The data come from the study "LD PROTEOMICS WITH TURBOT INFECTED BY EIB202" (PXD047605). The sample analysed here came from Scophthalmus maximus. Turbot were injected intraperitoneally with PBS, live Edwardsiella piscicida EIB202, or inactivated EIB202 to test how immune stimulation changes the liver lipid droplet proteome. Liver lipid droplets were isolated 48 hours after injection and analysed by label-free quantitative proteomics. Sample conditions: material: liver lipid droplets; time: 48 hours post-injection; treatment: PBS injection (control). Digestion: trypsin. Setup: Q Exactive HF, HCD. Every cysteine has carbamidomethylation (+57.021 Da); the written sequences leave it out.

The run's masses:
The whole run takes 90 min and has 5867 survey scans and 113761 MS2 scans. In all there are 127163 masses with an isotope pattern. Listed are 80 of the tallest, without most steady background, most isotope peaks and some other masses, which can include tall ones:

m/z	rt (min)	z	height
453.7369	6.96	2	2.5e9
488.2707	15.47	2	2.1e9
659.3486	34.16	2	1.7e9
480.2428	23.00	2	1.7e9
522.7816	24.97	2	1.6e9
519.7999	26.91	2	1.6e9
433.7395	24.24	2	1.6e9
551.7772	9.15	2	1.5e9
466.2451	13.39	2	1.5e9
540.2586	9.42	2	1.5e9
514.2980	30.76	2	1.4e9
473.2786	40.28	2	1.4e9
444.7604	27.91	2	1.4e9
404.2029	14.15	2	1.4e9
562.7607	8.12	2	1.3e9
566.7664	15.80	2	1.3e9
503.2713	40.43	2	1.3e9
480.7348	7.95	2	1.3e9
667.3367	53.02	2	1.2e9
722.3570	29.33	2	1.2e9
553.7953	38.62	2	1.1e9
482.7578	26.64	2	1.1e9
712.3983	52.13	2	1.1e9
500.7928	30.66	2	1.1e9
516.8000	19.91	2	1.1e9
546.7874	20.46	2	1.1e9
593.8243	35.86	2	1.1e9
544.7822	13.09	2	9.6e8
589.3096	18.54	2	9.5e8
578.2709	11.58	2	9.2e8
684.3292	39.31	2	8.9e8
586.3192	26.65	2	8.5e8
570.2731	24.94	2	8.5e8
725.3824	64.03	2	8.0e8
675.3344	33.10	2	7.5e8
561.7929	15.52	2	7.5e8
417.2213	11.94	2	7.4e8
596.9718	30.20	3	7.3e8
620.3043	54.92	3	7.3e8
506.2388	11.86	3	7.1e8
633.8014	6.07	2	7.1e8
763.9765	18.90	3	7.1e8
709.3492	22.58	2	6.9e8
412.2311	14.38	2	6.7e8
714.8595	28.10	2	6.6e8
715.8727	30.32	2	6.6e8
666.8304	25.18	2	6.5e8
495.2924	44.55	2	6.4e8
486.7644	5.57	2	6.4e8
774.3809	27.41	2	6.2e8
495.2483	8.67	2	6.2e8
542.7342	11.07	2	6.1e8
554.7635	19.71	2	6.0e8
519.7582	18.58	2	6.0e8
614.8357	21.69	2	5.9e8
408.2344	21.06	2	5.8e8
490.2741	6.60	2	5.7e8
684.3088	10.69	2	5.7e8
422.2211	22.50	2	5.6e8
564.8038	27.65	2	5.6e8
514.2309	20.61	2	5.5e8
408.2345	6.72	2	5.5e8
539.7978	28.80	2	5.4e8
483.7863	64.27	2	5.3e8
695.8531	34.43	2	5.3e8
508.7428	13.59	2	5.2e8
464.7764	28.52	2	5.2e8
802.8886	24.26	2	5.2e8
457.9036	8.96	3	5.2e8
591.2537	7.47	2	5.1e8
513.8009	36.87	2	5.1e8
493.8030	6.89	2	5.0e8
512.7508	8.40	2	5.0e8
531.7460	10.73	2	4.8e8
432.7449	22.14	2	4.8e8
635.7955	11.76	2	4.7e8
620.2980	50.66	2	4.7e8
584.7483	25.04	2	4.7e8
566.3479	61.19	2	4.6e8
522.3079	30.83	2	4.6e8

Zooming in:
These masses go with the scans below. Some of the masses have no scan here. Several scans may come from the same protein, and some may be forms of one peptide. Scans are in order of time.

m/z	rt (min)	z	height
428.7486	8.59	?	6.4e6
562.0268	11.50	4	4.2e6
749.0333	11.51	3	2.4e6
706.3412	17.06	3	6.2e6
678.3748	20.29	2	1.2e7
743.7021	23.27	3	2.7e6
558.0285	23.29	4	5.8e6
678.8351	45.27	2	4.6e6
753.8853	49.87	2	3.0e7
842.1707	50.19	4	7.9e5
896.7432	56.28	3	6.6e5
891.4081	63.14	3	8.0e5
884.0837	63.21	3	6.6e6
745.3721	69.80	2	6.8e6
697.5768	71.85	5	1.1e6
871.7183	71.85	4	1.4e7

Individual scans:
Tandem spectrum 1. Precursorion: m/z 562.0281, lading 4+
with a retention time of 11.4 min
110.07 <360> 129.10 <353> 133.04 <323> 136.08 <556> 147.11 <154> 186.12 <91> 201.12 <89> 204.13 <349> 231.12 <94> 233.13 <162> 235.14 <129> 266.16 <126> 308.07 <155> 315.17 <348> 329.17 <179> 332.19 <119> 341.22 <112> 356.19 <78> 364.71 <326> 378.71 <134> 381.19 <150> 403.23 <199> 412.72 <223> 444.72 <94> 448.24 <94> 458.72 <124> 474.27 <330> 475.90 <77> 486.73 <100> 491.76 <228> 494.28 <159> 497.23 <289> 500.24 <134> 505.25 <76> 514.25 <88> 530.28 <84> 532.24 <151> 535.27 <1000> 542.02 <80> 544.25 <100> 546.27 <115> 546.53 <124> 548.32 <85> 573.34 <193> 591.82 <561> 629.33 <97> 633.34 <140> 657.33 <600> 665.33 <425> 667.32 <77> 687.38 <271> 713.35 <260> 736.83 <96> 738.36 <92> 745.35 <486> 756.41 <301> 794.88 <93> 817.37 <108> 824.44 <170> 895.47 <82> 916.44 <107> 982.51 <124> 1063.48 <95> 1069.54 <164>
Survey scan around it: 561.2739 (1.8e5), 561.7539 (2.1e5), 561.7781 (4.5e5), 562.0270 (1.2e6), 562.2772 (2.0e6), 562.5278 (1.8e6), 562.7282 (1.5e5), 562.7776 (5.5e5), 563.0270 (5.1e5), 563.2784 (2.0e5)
Proposed peptides:
* KHDIYVCM[Oxidation]ISSAHNVAAQGK - 0.99
From: Rab GDP dissociation inhibitor (LOC118300425, A0A8D3C1X4)
Ions assigned:
110.07	imm H
129.10	y1-18
133.04	imm C(cam)
136.08	imm Y
147.11	y1
186.12	y2-18
201.12	IS internal
204.13	y2
266.16	b2
308.07	CM[Oxidation] internal
329.17	b5^2
332.19	y3
356.19	NVAA internal
378.71	b6^2
381.19	b3
403.23	y4
412.72	y8^2
448.24	y9^2
458.72	b7^2
474.27	y5
491.76	y10^2
497.23	y14^3
532.24	b8^2
535.27	y11^2
573.34	y6
591.82	y12^2
633.34	y13-64^2
657.33	b5
665.33	y13^2
687.38	y7
713.35	y14-64^2
736.83	y14-17^2
745.35	y14^2
756.41	b6
794.88	y15^2
824.44	y8
916.44	b7
982.51	y10
1063.48	b8
1069.54	y11

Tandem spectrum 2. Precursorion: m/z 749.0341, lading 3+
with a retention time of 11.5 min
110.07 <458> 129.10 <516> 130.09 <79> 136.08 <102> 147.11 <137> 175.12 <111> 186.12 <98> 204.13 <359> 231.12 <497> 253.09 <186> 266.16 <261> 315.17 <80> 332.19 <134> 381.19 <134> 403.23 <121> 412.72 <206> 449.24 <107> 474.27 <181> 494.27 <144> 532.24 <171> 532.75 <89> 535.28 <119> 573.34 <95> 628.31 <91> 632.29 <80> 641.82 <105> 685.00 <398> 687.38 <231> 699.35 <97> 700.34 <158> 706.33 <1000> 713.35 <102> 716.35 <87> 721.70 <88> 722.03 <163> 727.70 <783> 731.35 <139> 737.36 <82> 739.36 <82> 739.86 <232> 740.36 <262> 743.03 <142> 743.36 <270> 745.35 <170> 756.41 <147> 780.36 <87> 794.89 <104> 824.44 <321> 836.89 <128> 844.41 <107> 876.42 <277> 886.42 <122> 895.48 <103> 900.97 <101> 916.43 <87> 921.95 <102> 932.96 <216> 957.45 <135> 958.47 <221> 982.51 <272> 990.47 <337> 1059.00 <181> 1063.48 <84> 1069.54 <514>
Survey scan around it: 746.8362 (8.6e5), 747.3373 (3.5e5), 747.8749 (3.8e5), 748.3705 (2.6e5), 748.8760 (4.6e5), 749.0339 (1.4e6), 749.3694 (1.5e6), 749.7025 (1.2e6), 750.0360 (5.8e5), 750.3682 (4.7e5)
The same neutral mass as scan 1, at another charge and at about the same time. Recurring here: that scan's y7, y8, y8^2, y10, y11, y11^2, y14^2 and y15^2.
Proposed peptides:
* KHDIYVCM[Oxidation]ISSAHNVAAQGK - 0.99
From: Rab GDP dissociation inhibitor (LOC118300425, A0A8D3C1X4)
Ions assigned:
110.07	imm H
129.10	y1-18
130.09	y1-17
136.08	imm Y
147.11	y1
186.12	y2-18
204.13	y2
253.09	HD internal
266.16	b2
315.17	y3-17
332.19	y3
381.19	b3
403.23	y4
412.72	y8^2
474.27	y5
494.27	b4
532.24	b8^2
535.28	y11^2
573.34	y6
632.29	b10^2
687.38	y7
706.33	y19^3
713.35	y14-64^2
727.70	prec-64^3
743.03	prec-18^3
743.36	prec-17^3
745.35	y14^2
756.41	b6
794.89	y15^2
824.44	y8
836.89	b14^2
844.41	y16-64^2
876.42	y16^2
886.42	b15^2
895.48	y9
916.43	b7
921.95	b16^2
932.96	y17^2
957.45	b17^2
958.47	y18-64^2
982.51	y10
990.47	y18^2
1059.00	y19^2
1063.48	b8
1069.54	y11

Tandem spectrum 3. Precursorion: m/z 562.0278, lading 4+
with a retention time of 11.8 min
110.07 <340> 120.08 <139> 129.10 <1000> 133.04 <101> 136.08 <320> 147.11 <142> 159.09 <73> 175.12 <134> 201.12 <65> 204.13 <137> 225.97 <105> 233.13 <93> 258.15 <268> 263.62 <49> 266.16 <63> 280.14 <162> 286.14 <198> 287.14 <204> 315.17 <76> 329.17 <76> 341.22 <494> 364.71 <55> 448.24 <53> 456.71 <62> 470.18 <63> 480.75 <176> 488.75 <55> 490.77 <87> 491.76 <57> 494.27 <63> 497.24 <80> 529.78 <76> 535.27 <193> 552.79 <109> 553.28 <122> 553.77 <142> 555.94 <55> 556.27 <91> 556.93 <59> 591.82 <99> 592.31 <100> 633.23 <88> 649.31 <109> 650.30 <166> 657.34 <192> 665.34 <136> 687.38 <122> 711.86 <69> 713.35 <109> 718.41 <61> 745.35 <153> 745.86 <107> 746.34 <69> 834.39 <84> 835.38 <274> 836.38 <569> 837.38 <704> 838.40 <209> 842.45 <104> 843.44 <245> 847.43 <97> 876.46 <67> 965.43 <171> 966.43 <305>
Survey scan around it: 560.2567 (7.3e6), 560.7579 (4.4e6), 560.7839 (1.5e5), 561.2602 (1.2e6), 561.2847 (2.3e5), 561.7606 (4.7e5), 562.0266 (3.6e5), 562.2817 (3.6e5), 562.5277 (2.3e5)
The same precursor as scan 1 and at about the same time. Recurring here: scan 1's y7, y9^2, y10^2, y11^2, y12^2, y13^2, y14^2 and y14^3.
Proposed peptides:
* KHDIYVCM[Oxidation]ISSAHNVAAQGK - 0.99
From: Rab GDP dissociation inhibitor (LOC118300425, A0A8D3C1X4)
Ions assigned:
110.07	imm H
129.10	y1-18
133.04	imm C(cam)
136.08	imm Y
147.11	y1
204.13	y2
266.16	b2
315.17	y3-17
329.17	b5^2
448.24	y9^2
491.76	y10^2
494.27	b4
497.24	y14^3
535.27	y11^2
591.82	y12^2
592.31	y12^2 iso1
657.34	b5
665.34	y13^2
687.38	y7
713.35	y14-64^2
745.35	y14^2

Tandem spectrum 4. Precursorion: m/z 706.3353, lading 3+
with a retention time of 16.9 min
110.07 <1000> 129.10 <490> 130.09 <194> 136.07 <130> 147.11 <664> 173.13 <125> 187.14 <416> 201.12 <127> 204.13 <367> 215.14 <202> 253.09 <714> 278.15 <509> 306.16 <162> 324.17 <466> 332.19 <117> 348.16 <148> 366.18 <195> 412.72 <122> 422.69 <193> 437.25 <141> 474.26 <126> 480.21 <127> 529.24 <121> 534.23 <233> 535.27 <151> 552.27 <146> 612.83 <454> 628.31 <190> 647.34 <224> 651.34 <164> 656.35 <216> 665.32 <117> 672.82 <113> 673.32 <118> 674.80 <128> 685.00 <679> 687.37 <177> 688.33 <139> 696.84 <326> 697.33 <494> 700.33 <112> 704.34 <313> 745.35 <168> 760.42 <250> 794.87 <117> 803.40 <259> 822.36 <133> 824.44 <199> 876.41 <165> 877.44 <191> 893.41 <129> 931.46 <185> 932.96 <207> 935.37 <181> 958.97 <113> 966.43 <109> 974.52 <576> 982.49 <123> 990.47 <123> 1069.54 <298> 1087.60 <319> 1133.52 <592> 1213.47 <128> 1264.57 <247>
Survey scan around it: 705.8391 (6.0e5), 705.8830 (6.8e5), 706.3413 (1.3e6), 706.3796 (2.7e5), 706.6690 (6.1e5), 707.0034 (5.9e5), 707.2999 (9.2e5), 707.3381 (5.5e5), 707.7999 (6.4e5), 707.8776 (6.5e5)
Against scan 2, the neutral mass is about 128.10 Da lighter. Recurring here: scan 2's y10, y11, y11^2, y14^2, y15^2, y16^2, y17^2 and y18^2. Shifted by that mass, divided by the ion's charge: that scan's b3 to 253.09 (b2 here), b4 to 366.18 (b3 here), b6 to 628.31 (b5 here), b8 to 935.37 (b7 here), b15^2 to 822.36 (b14^2 here).
Proposed peptides:
* HDIYVCM[Oxidation]ISSAHNVAAQGK - 0.99
From: Rab GDP dissociation inhibitor (LOC118300425, A0A8D3C1X4)
Ions assigned:
110.07	imm H
129.10	y1-18
130.09	y1-17
136.07	imm Y
147.11	y1
204.13	y2
253.09	b2
332.19	y3
348.16	b3-18
366.18	b3
412.72	y8^2
474.26	y5
529.24	b4
535.27	y11^2
628.31	b5
685.00	prec-64^3
687.37	y7
700.33	prec-18^3
745.35	y14^2
794.87	y15^2
822.36	b14^2
824.44	y8
876.41	y16^2
893.41	b16^2
932.96	y17^2
935.37	b7
982.49	y10
990.47	y18^2
1069.54	y11
Likely interfering peptide: RFDDAVVQSDMK [z=2] - y2 278.15, y4 480.21, b4 534.23, b6 704.34, b7 803.40, y8 877.44, b8 931.46, b10 1133.52, b11 1264.57

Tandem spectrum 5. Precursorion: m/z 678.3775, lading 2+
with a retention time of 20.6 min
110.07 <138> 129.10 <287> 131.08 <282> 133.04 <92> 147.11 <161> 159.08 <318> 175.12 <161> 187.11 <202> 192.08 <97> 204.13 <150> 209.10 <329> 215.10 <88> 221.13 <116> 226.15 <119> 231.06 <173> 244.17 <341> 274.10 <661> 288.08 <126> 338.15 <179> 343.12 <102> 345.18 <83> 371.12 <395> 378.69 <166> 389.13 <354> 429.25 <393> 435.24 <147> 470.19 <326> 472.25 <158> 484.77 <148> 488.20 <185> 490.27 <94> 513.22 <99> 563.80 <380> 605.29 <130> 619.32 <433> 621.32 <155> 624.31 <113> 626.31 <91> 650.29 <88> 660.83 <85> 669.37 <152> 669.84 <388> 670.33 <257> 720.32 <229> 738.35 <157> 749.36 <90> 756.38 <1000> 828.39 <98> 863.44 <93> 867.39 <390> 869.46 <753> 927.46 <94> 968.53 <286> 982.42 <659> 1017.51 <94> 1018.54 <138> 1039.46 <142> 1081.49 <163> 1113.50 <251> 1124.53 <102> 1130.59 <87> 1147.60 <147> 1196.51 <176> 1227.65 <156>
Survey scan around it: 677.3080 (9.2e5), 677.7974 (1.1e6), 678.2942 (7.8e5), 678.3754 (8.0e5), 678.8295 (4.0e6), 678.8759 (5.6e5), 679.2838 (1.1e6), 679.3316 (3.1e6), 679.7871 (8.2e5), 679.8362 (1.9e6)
Proposed peptides:
* KPIEEIVVEN[Deamidated]GK - 0.40
* another sequence or form - 0.60
From: Rab GDP dissociation inhibitor (LOC118300425, A0A8D3C1X4), if the peptide is right
Ions assigned:
129.10	y1-18
147.11	y1
187.11	y2-17
204.13	y2
226.15	b2
669.37	prec-18^2
1017.51	y9
1130.59	y10
1227.65	y11

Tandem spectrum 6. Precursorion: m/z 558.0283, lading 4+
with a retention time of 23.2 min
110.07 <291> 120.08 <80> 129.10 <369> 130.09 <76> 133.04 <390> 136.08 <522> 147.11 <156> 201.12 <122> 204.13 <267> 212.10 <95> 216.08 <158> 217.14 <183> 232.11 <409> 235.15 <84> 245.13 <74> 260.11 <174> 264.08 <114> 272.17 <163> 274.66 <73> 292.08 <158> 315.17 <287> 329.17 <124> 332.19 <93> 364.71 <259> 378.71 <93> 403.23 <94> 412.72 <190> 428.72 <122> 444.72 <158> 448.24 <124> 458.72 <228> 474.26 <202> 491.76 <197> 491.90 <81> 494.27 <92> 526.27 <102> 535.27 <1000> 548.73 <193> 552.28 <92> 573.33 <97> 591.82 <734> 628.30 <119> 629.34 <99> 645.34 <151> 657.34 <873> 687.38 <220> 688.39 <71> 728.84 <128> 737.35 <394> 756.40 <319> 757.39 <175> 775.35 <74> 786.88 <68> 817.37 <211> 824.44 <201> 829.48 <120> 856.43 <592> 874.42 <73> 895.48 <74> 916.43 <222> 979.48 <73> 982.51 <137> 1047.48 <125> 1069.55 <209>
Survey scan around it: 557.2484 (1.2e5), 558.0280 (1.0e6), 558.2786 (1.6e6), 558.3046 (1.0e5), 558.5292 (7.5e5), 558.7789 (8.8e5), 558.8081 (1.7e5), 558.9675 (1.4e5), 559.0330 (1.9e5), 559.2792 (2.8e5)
Compared with scan 2, the neutral mass is about 16.00 Da lighter. The peaks in common include scan 2's y5, y6, y7, y8, y8^2, y10, y11 and y11^2. Shifted by that mass, divided by the ion's charge: that scan's b8 to 1047.48, y14^2 to 737.35, y15^2 to 786.88.
Proposed peptides:
* KHDIYVCMISSAHNVAAQGK - 0.99
From: Rab GDP dissociation inhibitor (LOC118300425, A0A8D3C1X4)
Ions assigned:
110.07	imm H
129.10	y1-18
130.09	y1-17
133.04	imm C(cam)
136.08	imm Y
147.11	y1
201.12	IS internal
204.13	y2
217.14	MI-28 internal
232.11	VC-28 internal
245.13	MI internal
260.11	VC internal
264.08	CM-28 internal
292.08	CM internal
329.17	b5^2
332.19	y3
378.71	b6^2
403.23	y4
412.72	y8^2
448.24	y9^2
458.72	b7^2
474.26	y5
491.76	y10^2
491.90	y14^3
494.27	b4
526.27	y11-18^2
535.27	y11^2
573.33	y6
591.82	y12^2
657.34	b5
687.38	y7
728.84	y14-17^2
737.35	y14^2
756.40	b6
786.88	y15^2
824.44	y8
916.43	b7
982.51	y10
1047.48	b8
1069.55	y11

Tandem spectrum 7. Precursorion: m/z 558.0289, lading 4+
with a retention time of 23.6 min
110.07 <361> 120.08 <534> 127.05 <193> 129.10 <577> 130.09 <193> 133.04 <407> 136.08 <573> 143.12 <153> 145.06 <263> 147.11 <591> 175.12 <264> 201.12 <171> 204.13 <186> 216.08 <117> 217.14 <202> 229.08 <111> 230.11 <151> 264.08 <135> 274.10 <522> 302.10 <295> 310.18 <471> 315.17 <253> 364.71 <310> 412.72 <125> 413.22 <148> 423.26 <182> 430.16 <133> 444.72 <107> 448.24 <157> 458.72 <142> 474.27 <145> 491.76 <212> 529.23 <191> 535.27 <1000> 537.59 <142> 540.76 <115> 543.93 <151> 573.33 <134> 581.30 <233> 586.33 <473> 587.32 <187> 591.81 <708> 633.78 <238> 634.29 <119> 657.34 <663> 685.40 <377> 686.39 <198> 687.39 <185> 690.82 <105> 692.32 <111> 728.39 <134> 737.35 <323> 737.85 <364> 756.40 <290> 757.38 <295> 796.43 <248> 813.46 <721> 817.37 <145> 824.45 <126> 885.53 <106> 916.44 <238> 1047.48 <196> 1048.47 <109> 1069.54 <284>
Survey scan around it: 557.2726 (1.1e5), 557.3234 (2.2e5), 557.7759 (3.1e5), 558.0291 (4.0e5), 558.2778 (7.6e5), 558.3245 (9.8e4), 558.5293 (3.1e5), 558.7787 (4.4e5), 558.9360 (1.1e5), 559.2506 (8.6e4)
The same precursor as scan 6 and at about the same time. The peaks in common include scan 6's y8, y8^2, y9^2, y10^2, y11, y11^2, y12^2 and y14^2.
Proposed peptides:
* KHDIYVCMISSAHNVAAQGK - 0.99
From: Rab GDP dissociation inhibitor (LOC118300425, A0A8D3C1X4)
Ions assigned:
110.07	imm H
129.10	y1-18
130.09	y1-17
133.04	imm C(cam)
136.08	imm Y
147.11	y1
204.13	y2
412.72	y8^2
448.24	y9^2
458.72	b7^2
474.27	y5
491.76	y10^2
535.27	y11^2
573.33	y6
591.81	y12^2
657.34	b5
687.39	y7
737.35	y14^2
737.85	y14^2 iso1
756.40	b6
824.45	y8
916.44	b7
1047.48	b8
1069.54	y11

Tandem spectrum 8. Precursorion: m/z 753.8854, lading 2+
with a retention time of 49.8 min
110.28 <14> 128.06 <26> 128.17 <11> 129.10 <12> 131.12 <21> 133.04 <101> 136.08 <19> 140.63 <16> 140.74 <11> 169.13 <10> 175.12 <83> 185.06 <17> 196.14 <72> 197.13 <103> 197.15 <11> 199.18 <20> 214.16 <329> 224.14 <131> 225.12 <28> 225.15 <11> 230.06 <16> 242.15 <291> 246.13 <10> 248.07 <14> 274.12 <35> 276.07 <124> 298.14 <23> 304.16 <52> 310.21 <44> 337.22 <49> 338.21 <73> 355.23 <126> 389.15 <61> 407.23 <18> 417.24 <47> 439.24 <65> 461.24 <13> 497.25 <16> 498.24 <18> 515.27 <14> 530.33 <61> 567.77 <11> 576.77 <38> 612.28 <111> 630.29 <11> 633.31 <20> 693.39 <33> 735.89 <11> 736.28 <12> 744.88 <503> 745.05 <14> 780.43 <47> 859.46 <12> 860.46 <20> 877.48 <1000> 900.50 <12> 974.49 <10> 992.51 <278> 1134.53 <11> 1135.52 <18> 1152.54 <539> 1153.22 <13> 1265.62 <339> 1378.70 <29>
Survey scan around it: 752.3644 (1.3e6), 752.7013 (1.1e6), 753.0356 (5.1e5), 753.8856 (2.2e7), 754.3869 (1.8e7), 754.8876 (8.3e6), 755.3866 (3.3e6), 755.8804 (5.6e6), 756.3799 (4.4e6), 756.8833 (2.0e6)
Proposed peptides:
* QLICDPSYLIER - 0.99
From: Rab GDP dissociation inhibitor (LOC118300425, A0A8D3C1X4)
Ions assigned:
133.04	imm C(cam)
136.08	imm Y
175.12	y1
214.16	a2
224.14	b2-18
242.15	b2
246.13	IC-28 internal
248.07	CD-28 internal
274.12	IC internal
276.07	CD internal
304.16	y2
337.22	b3-18
338.21	b3-17
355.23	b3
389.15	ICD internal
417.24	y3
439.24	y7^2
461.24	PSYL internal
497.25	b4-18
498.24	b4-17
515.27	b4
530.33	y4
567.77	y9-18^2
576.77	y9^2
612.28	b5-18
630.29	b5
633.31	y10^2
693.39	y5
744.88	prec-18^2
780.43	y6
859.46	y7-18
860.46	y7-17
877.48	y7
974.49	y8-18
992.51	y8
1134.53	y9-18
1135.52	y9-17
1152.54	y9
1265.62	y10
1378.70	y11

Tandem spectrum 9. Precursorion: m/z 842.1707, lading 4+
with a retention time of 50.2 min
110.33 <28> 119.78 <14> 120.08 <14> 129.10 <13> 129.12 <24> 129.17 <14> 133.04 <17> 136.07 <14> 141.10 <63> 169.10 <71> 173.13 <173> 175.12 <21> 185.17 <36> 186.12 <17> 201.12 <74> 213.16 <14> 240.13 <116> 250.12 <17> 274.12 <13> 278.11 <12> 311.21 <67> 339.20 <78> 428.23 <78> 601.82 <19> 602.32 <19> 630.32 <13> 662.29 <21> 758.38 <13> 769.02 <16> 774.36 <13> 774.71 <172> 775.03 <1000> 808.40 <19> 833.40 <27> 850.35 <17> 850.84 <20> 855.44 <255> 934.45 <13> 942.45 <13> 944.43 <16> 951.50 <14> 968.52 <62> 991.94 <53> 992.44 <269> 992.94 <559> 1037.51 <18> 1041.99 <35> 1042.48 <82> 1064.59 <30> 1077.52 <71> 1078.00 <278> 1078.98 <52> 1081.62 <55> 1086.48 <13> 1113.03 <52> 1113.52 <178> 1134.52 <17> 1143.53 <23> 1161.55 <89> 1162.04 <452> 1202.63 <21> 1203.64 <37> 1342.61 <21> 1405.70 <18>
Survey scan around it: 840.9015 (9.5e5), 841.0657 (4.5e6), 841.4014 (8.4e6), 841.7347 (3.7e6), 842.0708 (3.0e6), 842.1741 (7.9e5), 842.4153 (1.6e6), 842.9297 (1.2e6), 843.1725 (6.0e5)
Proposed peptides:
* VICILNHTISNTSDNNSCQIIIPQNQVNR - 0.90
From: Rab GDP dissociation inhibitor (LOC118300425, A0A8D3C1X4)
Ions assigned:
133.04	imm C(cam)
175.12	y1
185.17	a2
213.16	b2
339.20	IPQ internal
428.23	y7^2
630.32	y5
758.38	y6
833.40	b15-17^2
855.44	y7
942.45	b17^2
951.50	b8
968.52	y8
1041.99	y18-18^2
1042.48	y18-17^2
1064.59	b9
1078.00	b19-17^2
1081.62	y9
1086.48	b19^2
1134.52	b20-17^2

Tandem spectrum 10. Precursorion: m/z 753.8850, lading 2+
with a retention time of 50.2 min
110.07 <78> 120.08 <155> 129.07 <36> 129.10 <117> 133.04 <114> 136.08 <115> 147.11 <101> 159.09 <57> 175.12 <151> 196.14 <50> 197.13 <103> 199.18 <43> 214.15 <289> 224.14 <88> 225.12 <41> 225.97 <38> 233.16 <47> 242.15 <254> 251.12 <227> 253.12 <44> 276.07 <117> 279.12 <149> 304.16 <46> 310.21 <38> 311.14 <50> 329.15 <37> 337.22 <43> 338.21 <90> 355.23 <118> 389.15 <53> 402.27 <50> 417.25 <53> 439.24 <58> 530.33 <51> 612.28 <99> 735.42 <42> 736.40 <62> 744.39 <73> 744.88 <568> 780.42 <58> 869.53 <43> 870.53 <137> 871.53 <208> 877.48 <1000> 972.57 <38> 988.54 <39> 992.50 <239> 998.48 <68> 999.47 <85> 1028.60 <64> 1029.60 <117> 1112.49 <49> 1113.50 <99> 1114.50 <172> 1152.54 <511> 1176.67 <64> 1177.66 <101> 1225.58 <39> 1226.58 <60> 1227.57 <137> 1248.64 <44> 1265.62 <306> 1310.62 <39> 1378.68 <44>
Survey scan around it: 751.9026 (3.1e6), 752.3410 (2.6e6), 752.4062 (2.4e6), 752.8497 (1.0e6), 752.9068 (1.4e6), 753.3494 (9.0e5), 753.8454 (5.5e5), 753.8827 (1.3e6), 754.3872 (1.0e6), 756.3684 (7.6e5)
The same precursor as scan 8 and at about the same time. Shared peaks include that scan's y3, y4, y6, y7, y7^2, y8, y9 and y10.
Proposed peptides:
* QLICDPSYLIER - 0.99
From: Rab GDP dissociation inhibitor (LOC118300425, A0A8D3C1X4)
Ions assigned:
133.04	imm C(cam)
136.08	imm Y
175.12	y1
214.15	a2
224.14	b2-18
225.12	b2-17
242.15	b2
276.07	CD internal
304.16	y2
337.22	b3-18
338.21	b3-17
355.23	b3
389.15	ICD internal
417.25	y3
439.24	y7^2
530.33	y4
612.28	b5-18
744.88	prec-18^2
780.42	y6
877.48	y7
992.50	y8
1152.54	y9
1265.62	y10

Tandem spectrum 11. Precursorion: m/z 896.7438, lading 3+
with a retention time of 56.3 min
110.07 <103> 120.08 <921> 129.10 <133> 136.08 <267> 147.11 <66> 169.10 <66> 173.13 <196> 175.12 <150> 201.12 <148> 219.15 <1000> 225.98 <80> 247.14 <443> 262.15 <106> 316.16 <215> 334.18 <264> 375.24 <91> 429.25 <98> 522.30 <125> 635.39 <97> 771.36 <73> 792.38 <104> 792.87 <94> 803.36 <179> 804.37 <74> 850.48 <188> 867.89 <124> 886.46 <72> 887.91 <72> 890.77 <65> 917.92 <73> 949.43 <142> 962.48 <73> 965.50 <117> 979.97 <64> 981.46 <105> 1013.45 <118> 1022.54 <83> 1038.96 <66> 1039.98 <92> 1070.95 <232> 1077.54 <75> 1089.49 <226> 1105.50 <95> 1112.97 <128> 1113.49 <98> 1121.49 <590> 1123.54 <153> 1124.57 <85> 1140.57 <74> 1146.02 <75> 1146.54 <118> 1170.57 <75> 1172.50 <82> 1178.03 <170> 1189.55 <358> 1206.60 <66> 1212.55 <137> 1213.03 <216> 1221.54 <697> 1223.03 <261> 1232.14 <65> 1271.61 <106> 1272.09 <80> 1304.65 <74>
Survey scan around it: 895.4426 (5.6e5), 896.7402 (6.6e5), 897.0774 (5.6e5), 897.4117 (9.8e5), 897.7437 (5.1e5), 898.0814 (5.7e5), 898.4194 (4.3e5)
Proposed peptides:
* FVSITDQYEPTDM[Oxidation]GTDSQIFISR and a sodium ion in place of a proton (+21.982 Da), position not fixed by the fragments - 0.90
From: Rab GDP dissociation inhibitor (LOC118300425, A0A8D3C1X4)
Ions assigned:
120.08	imm F
136.08	imm Y
173.13	SI-28 internal
175.12	y1
201.12	SI internal
219.15	a2
247.14	b2
262.15	y2
316.16	b3-18
334.18	b3
375.24	y3
429.25	b4-18
522.30	y4
635.39	y5
792.38	y14^2
850.48	y7
867.89	y15^2
949.43	y16^2
965.50	y8
1013.45	y17^2
1038.96	y18-64^2
1070.95	y18^2
1089.49	y19-64^2
1112.97	y19-17^2
1121.49	y19^2
1146.02	y20-64^2
1178.03	y20^2
1189.55	y21-64^2
1213.03	y21-17^2
1221.54	y21^2

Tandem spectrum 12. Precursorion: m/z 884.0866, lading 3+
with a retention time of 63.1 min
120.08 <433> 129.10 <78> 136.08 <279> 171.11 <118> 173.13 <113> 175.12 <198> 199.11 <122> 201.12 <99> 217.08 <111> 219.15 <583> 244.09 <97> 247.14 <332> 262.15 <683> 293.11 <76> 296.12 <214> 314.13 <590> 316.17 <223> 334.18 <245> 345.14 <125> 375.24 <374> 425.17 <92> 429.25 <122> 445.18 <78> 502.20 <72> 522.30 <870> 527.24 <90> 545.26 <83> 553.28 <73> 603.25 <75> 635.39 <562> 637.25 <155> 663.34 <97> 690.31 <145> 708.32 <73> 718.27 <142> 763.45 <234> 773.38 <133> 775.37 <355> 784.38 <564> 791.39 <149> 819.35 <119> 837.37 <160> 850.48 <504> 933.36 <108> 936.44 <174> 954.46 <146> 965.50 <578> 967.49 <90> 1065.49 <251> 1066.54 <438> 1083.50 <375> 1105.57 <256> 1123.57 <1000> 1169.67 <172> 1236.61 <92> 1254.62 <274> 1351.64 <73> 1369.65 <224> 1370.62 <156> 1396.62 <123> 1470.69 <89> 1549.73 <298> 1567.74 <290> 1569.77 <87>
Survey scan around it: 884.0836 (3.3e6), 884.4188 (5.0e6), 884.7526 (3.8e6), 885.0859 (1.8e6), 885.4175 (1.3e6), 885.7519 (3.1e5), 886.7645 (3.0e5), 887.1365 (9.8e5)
Relative to scan 11, the neutral mass is about 37.97 Da lighter. Shared peaks include scan 11's b3, y1, y2, y3, y4, y5, y7 and y8.
Proposed peptides:
* FVSITDQYEPTDMGTDSQIFISR - 0.99
From: Rab GDP dissociation inhibitor (LOC118300425, A0A8D3C1X4)
Ions assigned:
120.08	imm F
136.08	imm Y
171.11	PT-28 internal
173.13	SI-28 internal
175.12	y1
199.11	PT internal
201.12	SI internal
217.08	TD internal
219.15	a2
244.09	DQ internal
247.14	b2
262.15	y2
293.11	YE internal
296.12	PTD-18 internal
314.13	PTD internal
316.17	b3-18
334.18	b3
345.14	TDQ internal
375.24	y3
429.25	b4-18
445.18	PTDM internal
502.20	PTDMG internal
522.30	y4
553.28	y10-18^2
603.25	PTDMGT internal
635.39	y5
663.34	b6
763.45	y6
773.38	b7-18
775.37	y14-18^2
784.38	y14^2
791.39	b7
850.48	y7
936.44	b8-18
954.46	b8
965.50	y8
1065.49	b9-18
1083.50	b9
1105.57	y10-18
1123.57	y10
1236.61	y11-18
1254.62	y11
1351.64	y12-18
1369.65	y12
1396.62	b12
1470.69	y13
1549.73	y14-18
1567.74	y14

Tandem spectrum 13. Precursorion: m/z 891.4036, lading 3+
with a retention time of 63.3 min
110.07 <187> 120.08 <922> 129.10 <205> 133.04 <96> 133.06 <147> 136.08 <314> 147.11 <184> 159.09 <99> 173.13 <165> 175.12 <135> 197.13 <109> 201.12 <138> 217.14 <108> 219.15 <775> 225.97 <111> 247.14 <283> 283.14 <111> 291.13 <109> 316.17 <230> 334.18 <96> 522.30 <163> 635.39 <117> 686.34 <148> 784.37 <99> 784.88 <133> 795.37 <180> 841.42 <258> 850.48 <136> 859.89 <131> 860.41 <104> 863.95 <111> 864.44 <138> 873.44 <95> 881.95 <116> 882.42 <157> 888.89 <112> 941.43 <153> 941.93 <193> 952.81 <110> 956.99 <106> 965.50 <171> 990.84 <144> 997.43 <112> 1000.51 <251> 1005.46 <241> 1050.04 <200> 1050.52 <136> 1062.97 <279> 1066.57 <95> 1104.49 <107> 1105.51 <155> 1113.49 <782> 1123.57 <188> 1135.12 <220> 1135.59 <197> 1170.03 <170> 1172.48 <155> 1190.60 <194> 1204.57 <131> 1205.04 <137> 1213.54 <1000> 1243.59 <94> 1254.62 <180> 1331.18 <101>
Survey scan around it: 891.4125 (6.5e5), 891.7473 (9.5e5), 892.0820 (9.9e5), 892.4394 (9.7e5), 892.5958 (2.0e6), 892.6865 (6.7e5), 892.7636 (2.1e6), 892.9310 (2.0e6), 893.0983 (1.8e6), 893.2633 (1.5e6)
Against scan 11, this peptide measures about 16.02 Da lighter. Recurring here: that scan's b2, b3, y1, y4, y5, y7 and y8. Shifted by that mass, divided by the ion's charge: scan 11's y15^2 to 859.89, y16^2 to 941.43, y19^2 to 1113.49, y20^2 to 1170.03, y21^2 to 1213.54.
Proposed peptides:
* FVSITDQYEPTDMGTDSQIFISR + a sodium ion in place of a proton (+21.982 Da) (site open) - 0.90
From: Rab GDP dissociation inhibitor (LOC118300425, A0A8D3C1X4)
Ions assigned:
120.08	imm F
136.08	imm Y
173.13	SI-28 internal
175.12	y1
201.12	SI internal
219.15	a2
247.14	b2
316.17	b3-18
334.18	b3
522.30	y4
635.39	y5
795.37	y14^2
850.48	y7
859.89	y15^2
941.43	y16^2
941.93	y16^2 iso1
965.50	y8
1005.46	y17^2
1062.97	y18^2
1066.57	y9
1104.49	y19-18^2
1113.49	y19^2
1123.57	y10
1170.03	y20^2
1205.04	y21-17^2
1213.54	y21^2
1254.62	y11

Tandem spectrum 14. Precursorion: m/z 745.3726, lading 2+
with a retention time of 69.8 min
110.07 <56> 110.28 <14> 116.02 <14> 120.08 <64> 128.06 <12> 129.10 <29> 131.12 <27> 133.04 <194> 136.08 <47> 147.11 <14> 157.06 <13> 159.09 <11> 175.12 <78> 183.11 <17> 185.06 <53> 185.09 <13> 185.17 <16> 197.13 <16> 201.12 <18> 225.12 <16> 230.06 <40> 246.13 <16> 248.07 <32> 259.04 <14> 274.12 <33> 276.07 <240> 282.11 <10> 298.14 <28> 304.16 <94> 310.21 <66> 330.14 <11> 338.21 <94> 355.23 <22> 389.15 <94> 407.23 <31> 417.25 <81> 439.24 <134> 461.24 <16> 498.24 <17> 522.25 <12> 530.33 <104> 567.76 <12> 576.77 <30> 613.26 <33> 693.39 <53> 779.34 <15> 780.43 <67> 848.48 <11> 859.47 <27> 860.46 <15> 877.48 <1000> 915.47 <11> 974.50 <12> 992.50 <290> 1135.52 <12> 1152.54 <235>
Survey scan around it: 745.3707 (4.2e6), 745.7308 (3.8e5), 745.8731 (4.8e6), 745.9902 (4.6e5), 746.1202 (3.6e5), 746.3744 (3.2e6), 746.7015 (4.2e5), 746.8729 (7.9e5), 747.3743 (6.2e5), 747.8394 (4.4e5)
Against scan 10, the neutral mass is about 17.02 Da lighter. Recurring here: scan 10's y2, y3, y4, y6, y7, y7^2, y8 and y9. Moved by the same mass: scan 10's b2 to 225.12, b3 to 338.21.
Proposed peptides:
* [Gln->pyro-Glu]-QLICDPSYLIER - 0.99
From: Rab GDP dissociation inhibitor (LOC118300425, A0A8D3C1X4)
Ions assigned:
133.04	imm C(cam)
136.08	imm Y
175.12	y1
185.09	PS internal
197.13	a2
225.12	b2
246.13	IC-28 internal
248.07	CD-28 internal
274.12	IC internal
276.07	CD internal
304.16	y2
310.21	a3
338.21	b3
389.15	ICD internal
417.25	y3
439.24	y7^2
461.24	PSYL internal
498.24	b4
530.33	y4
567.76	y9-18^2
576.77	y9^2
613.26	b5
693.39	y5
779.34	b7-18
780.43	y6
859.47	y7-18
877.48	y7
974.50	y8-18
992.50	y8
1152.54	y9

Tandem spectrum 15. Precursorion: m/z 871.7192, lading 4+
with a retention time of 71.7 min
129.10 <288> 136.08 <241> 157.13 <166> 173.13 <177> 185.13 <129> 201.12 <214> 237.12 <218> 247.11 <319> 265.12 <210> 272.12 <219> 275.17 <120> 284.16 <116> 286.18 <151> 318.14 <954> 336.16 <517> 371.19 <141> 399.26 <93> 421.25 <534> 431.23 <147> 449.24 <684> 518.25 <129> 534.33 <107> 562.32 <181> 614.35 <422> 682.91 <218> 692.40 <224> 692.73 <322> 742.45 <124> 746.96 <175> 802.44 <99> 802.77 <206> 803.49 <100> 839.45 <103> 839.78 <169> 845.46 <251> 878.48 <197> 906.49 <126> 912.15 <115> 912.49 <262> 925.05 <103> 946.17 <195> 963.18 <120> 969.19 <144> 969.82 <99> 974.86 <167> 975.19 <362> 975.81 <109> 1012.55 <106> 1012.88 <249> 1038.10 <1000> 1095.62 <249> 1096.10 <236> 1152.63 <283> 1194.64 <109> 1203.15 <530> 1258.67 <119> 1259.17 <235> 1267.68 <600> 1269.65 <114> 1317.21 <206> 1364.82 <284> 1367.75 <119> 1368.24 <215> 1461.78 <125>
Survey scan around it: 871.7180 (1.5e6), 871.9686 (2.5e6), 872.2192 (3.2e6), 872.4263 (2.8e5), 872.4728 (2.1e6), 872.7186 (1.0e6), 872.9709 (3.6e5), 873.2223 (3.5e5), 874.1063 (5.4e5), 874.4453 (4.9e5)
Proposed peptides:
* YTAIISTTVETNDPENEIKPALDLLKPIEQK - 0.99
From: Rab GDP dissociation inhibitor (LOC118300425, A0A8D3C1X4)
Ions assigned:
129.10	y1-18
136.08	imm Y
157.13	AI-28 internal
173.13	IS-28 internal
185.13	AI internal
201.12	IS internal
237.12	a2
247.11	b2-18
265.12	b2
275.17	y2
286.18	TAI internal
318.14	b3-18
336.16	b3
371.19	IEQ internal
399.26	TAII internal
421.25	a4
431.23	b4-18
449.24	b4
534.33	a5
562.32	b5
614.35	y5
682.91	y12^2
692.40	y18^3
692.73	y18^3 iso1
742.45	y6
746.96	y13^2
802.44	y21^3
803.49	y14^2
845.46	y22^3
878.48	y23^3
912.15	y24^3
912.49	y24^3 iso1
925.05	y16^2
974.86	y26^3
975.19	y26^3 iso1
1012.55	y27^3
1012.88	y27^3 iso1
1038.10	y18^2
1095.62	y19^2
1152.63	y20^2
1194.64	y21-17^2
1203.15	y21^2
1258.67	y22-18^2
1259.17	y22-17^2
1267.68	y22^2
1317.21	y23^2
1364.82	y12
1367.75	y24^2
1461.78	y26^2

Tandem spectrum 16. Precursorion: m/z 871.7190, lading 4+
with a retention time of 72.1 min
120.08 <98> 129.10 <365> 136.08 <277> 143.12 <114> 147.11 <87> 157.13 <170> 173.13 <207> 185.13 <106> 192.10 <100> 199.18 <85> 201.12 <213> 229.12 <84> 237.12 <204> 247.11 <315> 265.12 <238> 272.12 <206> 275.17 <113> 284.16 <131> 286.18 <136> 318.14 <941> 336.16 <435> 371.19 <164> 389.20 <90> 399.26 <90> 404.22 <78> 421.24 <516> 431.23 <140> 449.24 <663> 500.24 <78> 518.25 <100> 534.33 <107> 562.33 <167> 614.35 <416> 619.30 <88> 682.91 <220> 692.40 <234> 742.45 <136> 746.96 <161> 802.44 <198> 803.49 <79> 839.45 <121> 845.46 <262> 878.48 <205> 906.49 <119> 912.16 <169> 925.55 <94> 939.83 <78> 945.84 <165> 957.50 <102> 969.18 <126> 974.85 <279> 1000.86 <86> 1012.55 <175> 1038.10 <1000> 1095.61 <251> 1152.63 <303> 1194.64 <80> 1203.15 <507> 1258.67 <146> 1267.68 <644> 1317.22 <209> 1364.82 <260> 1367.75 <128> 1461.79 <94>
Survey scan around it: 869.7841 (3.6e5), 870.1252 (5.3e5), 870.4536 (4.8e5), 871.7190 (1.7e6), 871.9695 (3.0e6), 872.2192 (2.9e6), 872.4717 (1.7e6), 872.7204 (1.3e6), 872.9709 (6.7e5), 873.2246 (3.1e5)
Same precursor as scan 15 and at about the same time. The peaks in common include that scan's y22^3, y23^2, y23^3, y24^2, y24^3, y26^2, y26^3 and y27^3.
Proposed peptides:
* YTAIISTTVETNDPENEIKPALDLLKPIEQK - 0.99
From: Rab GDP dissociation inhibitor (LOC118300425, A0A8D3C1X4)
Ions assigned:
129.10	y1-18
136.08	imm Y
147.11	y1
157.13	AI-28 internal
173.13	IS-28 internal
185.13	AI internal
201.12	IS internal
229.12	VE internal
237.12	a2
247.11	b2-18
265.12	b2
275.17	y2
286.18	TAI internal
318.14	b3-18
336.16	b3
371.19	IEQ internal
389.20	STTV internal
399.26	TAII internal
404.22	y3
421.24	a4
431.23	b4-18
449.24	b4
534.33	a5
562.33	b5
614.35	y5
682.91	y12^2
692.40	y18^3
742.45	y6
746.96	y13^2
802.44	y21^3
803.49	y14^2
845.46	y22^3
878.48	y23^3
912.16	y24^3
945.84	y25^3
957.50	b26^3
974.85	y26^3
1012.55	y27^3
1038.10	y18^2
1095.61	y19^2
1152.63	y20^2
1194.64	y21-17^2
1203.15	y21^2
1258.67	y22-18^2
1267.68	y22^2
1317.22	y23^2
1364.82	y12
1367.75	y24^2
1461.79	y26^2

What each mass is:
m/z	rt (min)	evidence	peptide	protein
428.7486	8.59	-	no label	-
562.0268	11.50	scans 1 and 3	KHDIYVCM[Oxidation]ISSAHNVAAQGK	Rab GDP dissociation inhibitor (A0A8D3C1X4)
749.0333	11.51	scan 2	KHDIYVCM[Oxidation]ISSAHNVAAQGK	Rab GDP dissociation inhibitor (A0A8D3C1X4)
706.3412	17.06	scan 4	HDIYVCM[Oxidation]ISSAHNVAAQGK	Rab GDP dissociation inhibitor (A0A8D3C1X4)
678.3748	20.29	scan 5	KPIEEIVVEN[Deamidated]GK (only a guess)	Rab GDP dissociation inhibitor (A0A8D3C1X4), if the peptide is right
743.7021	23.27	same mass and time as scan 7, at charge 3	KHDIYVCMISSAHNVAAQGK	Rab GDP dissociation inhibitor (A0A8D3C1X4)
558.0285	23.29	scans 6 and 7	KHDIYVCMISSAHNVAAQGK	Rab GDP dissociation inhibitor (A0A8D3C1X4)
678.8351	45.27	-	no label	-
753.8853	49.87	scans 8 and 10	QLICDPSYLIER	Rab GDP dissociation inhibitor (A0A8D3C1X4)
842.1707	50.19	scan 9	VICILNHTISNTSDNNSCQIIIPQNQVNR	Rab GDP dissociation inhibitor (A0A8D3C1X4)
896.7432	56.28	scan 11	FVSITDQYEPTDM[Oxidation]GTDSQIFISR plus a sodium ion in place of a proton (+21.982 Da), site not determined	Rab GDP dissociation inhibitor (A0A8D3C1X4)
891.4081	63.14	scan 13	FVSITDQYEPTDMGTDSQIFISR + a sodium ion in place of a proton (+21.982 Da) (site open)	Rab GDP dissociation inhibitor (A0A8D3C1X4)
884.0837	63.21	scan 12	FVSITDQYEPTDMGTDSQIFISR	Rab GDP dissociation inhibitor (A0A8D3C1X4)
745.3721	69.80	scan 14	[Gln->pyro-Glu]-QLICDPSYLIER	Rab GDP dissociation inhibitor (A0A8D3C1X4)
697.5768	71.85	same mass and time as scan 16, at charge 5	YTAIISTTVETNDPENEIKPALDLLKPIEQK	Rab GDP dissociation inhibitor (A0A8D3C1X4)
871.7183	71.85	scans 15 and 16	YTAIISTTVETNDPENEIKPALDLLKPIEQK	Rab GDP dissociation inhibitor (A0A8D3C1X4)

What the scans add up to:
- Scans 1, 2, 3, 4, 6, 7, 8, 9, 10, 11, 12, 13, 14, 15 and 16: 6 peptides of Rab GDP dissociation inhibitor (LOC118300425, A0A8D3C1X4). These scans cover residues 311-322 and 332-434 of its 479 residues. Scan 5 may belong here too.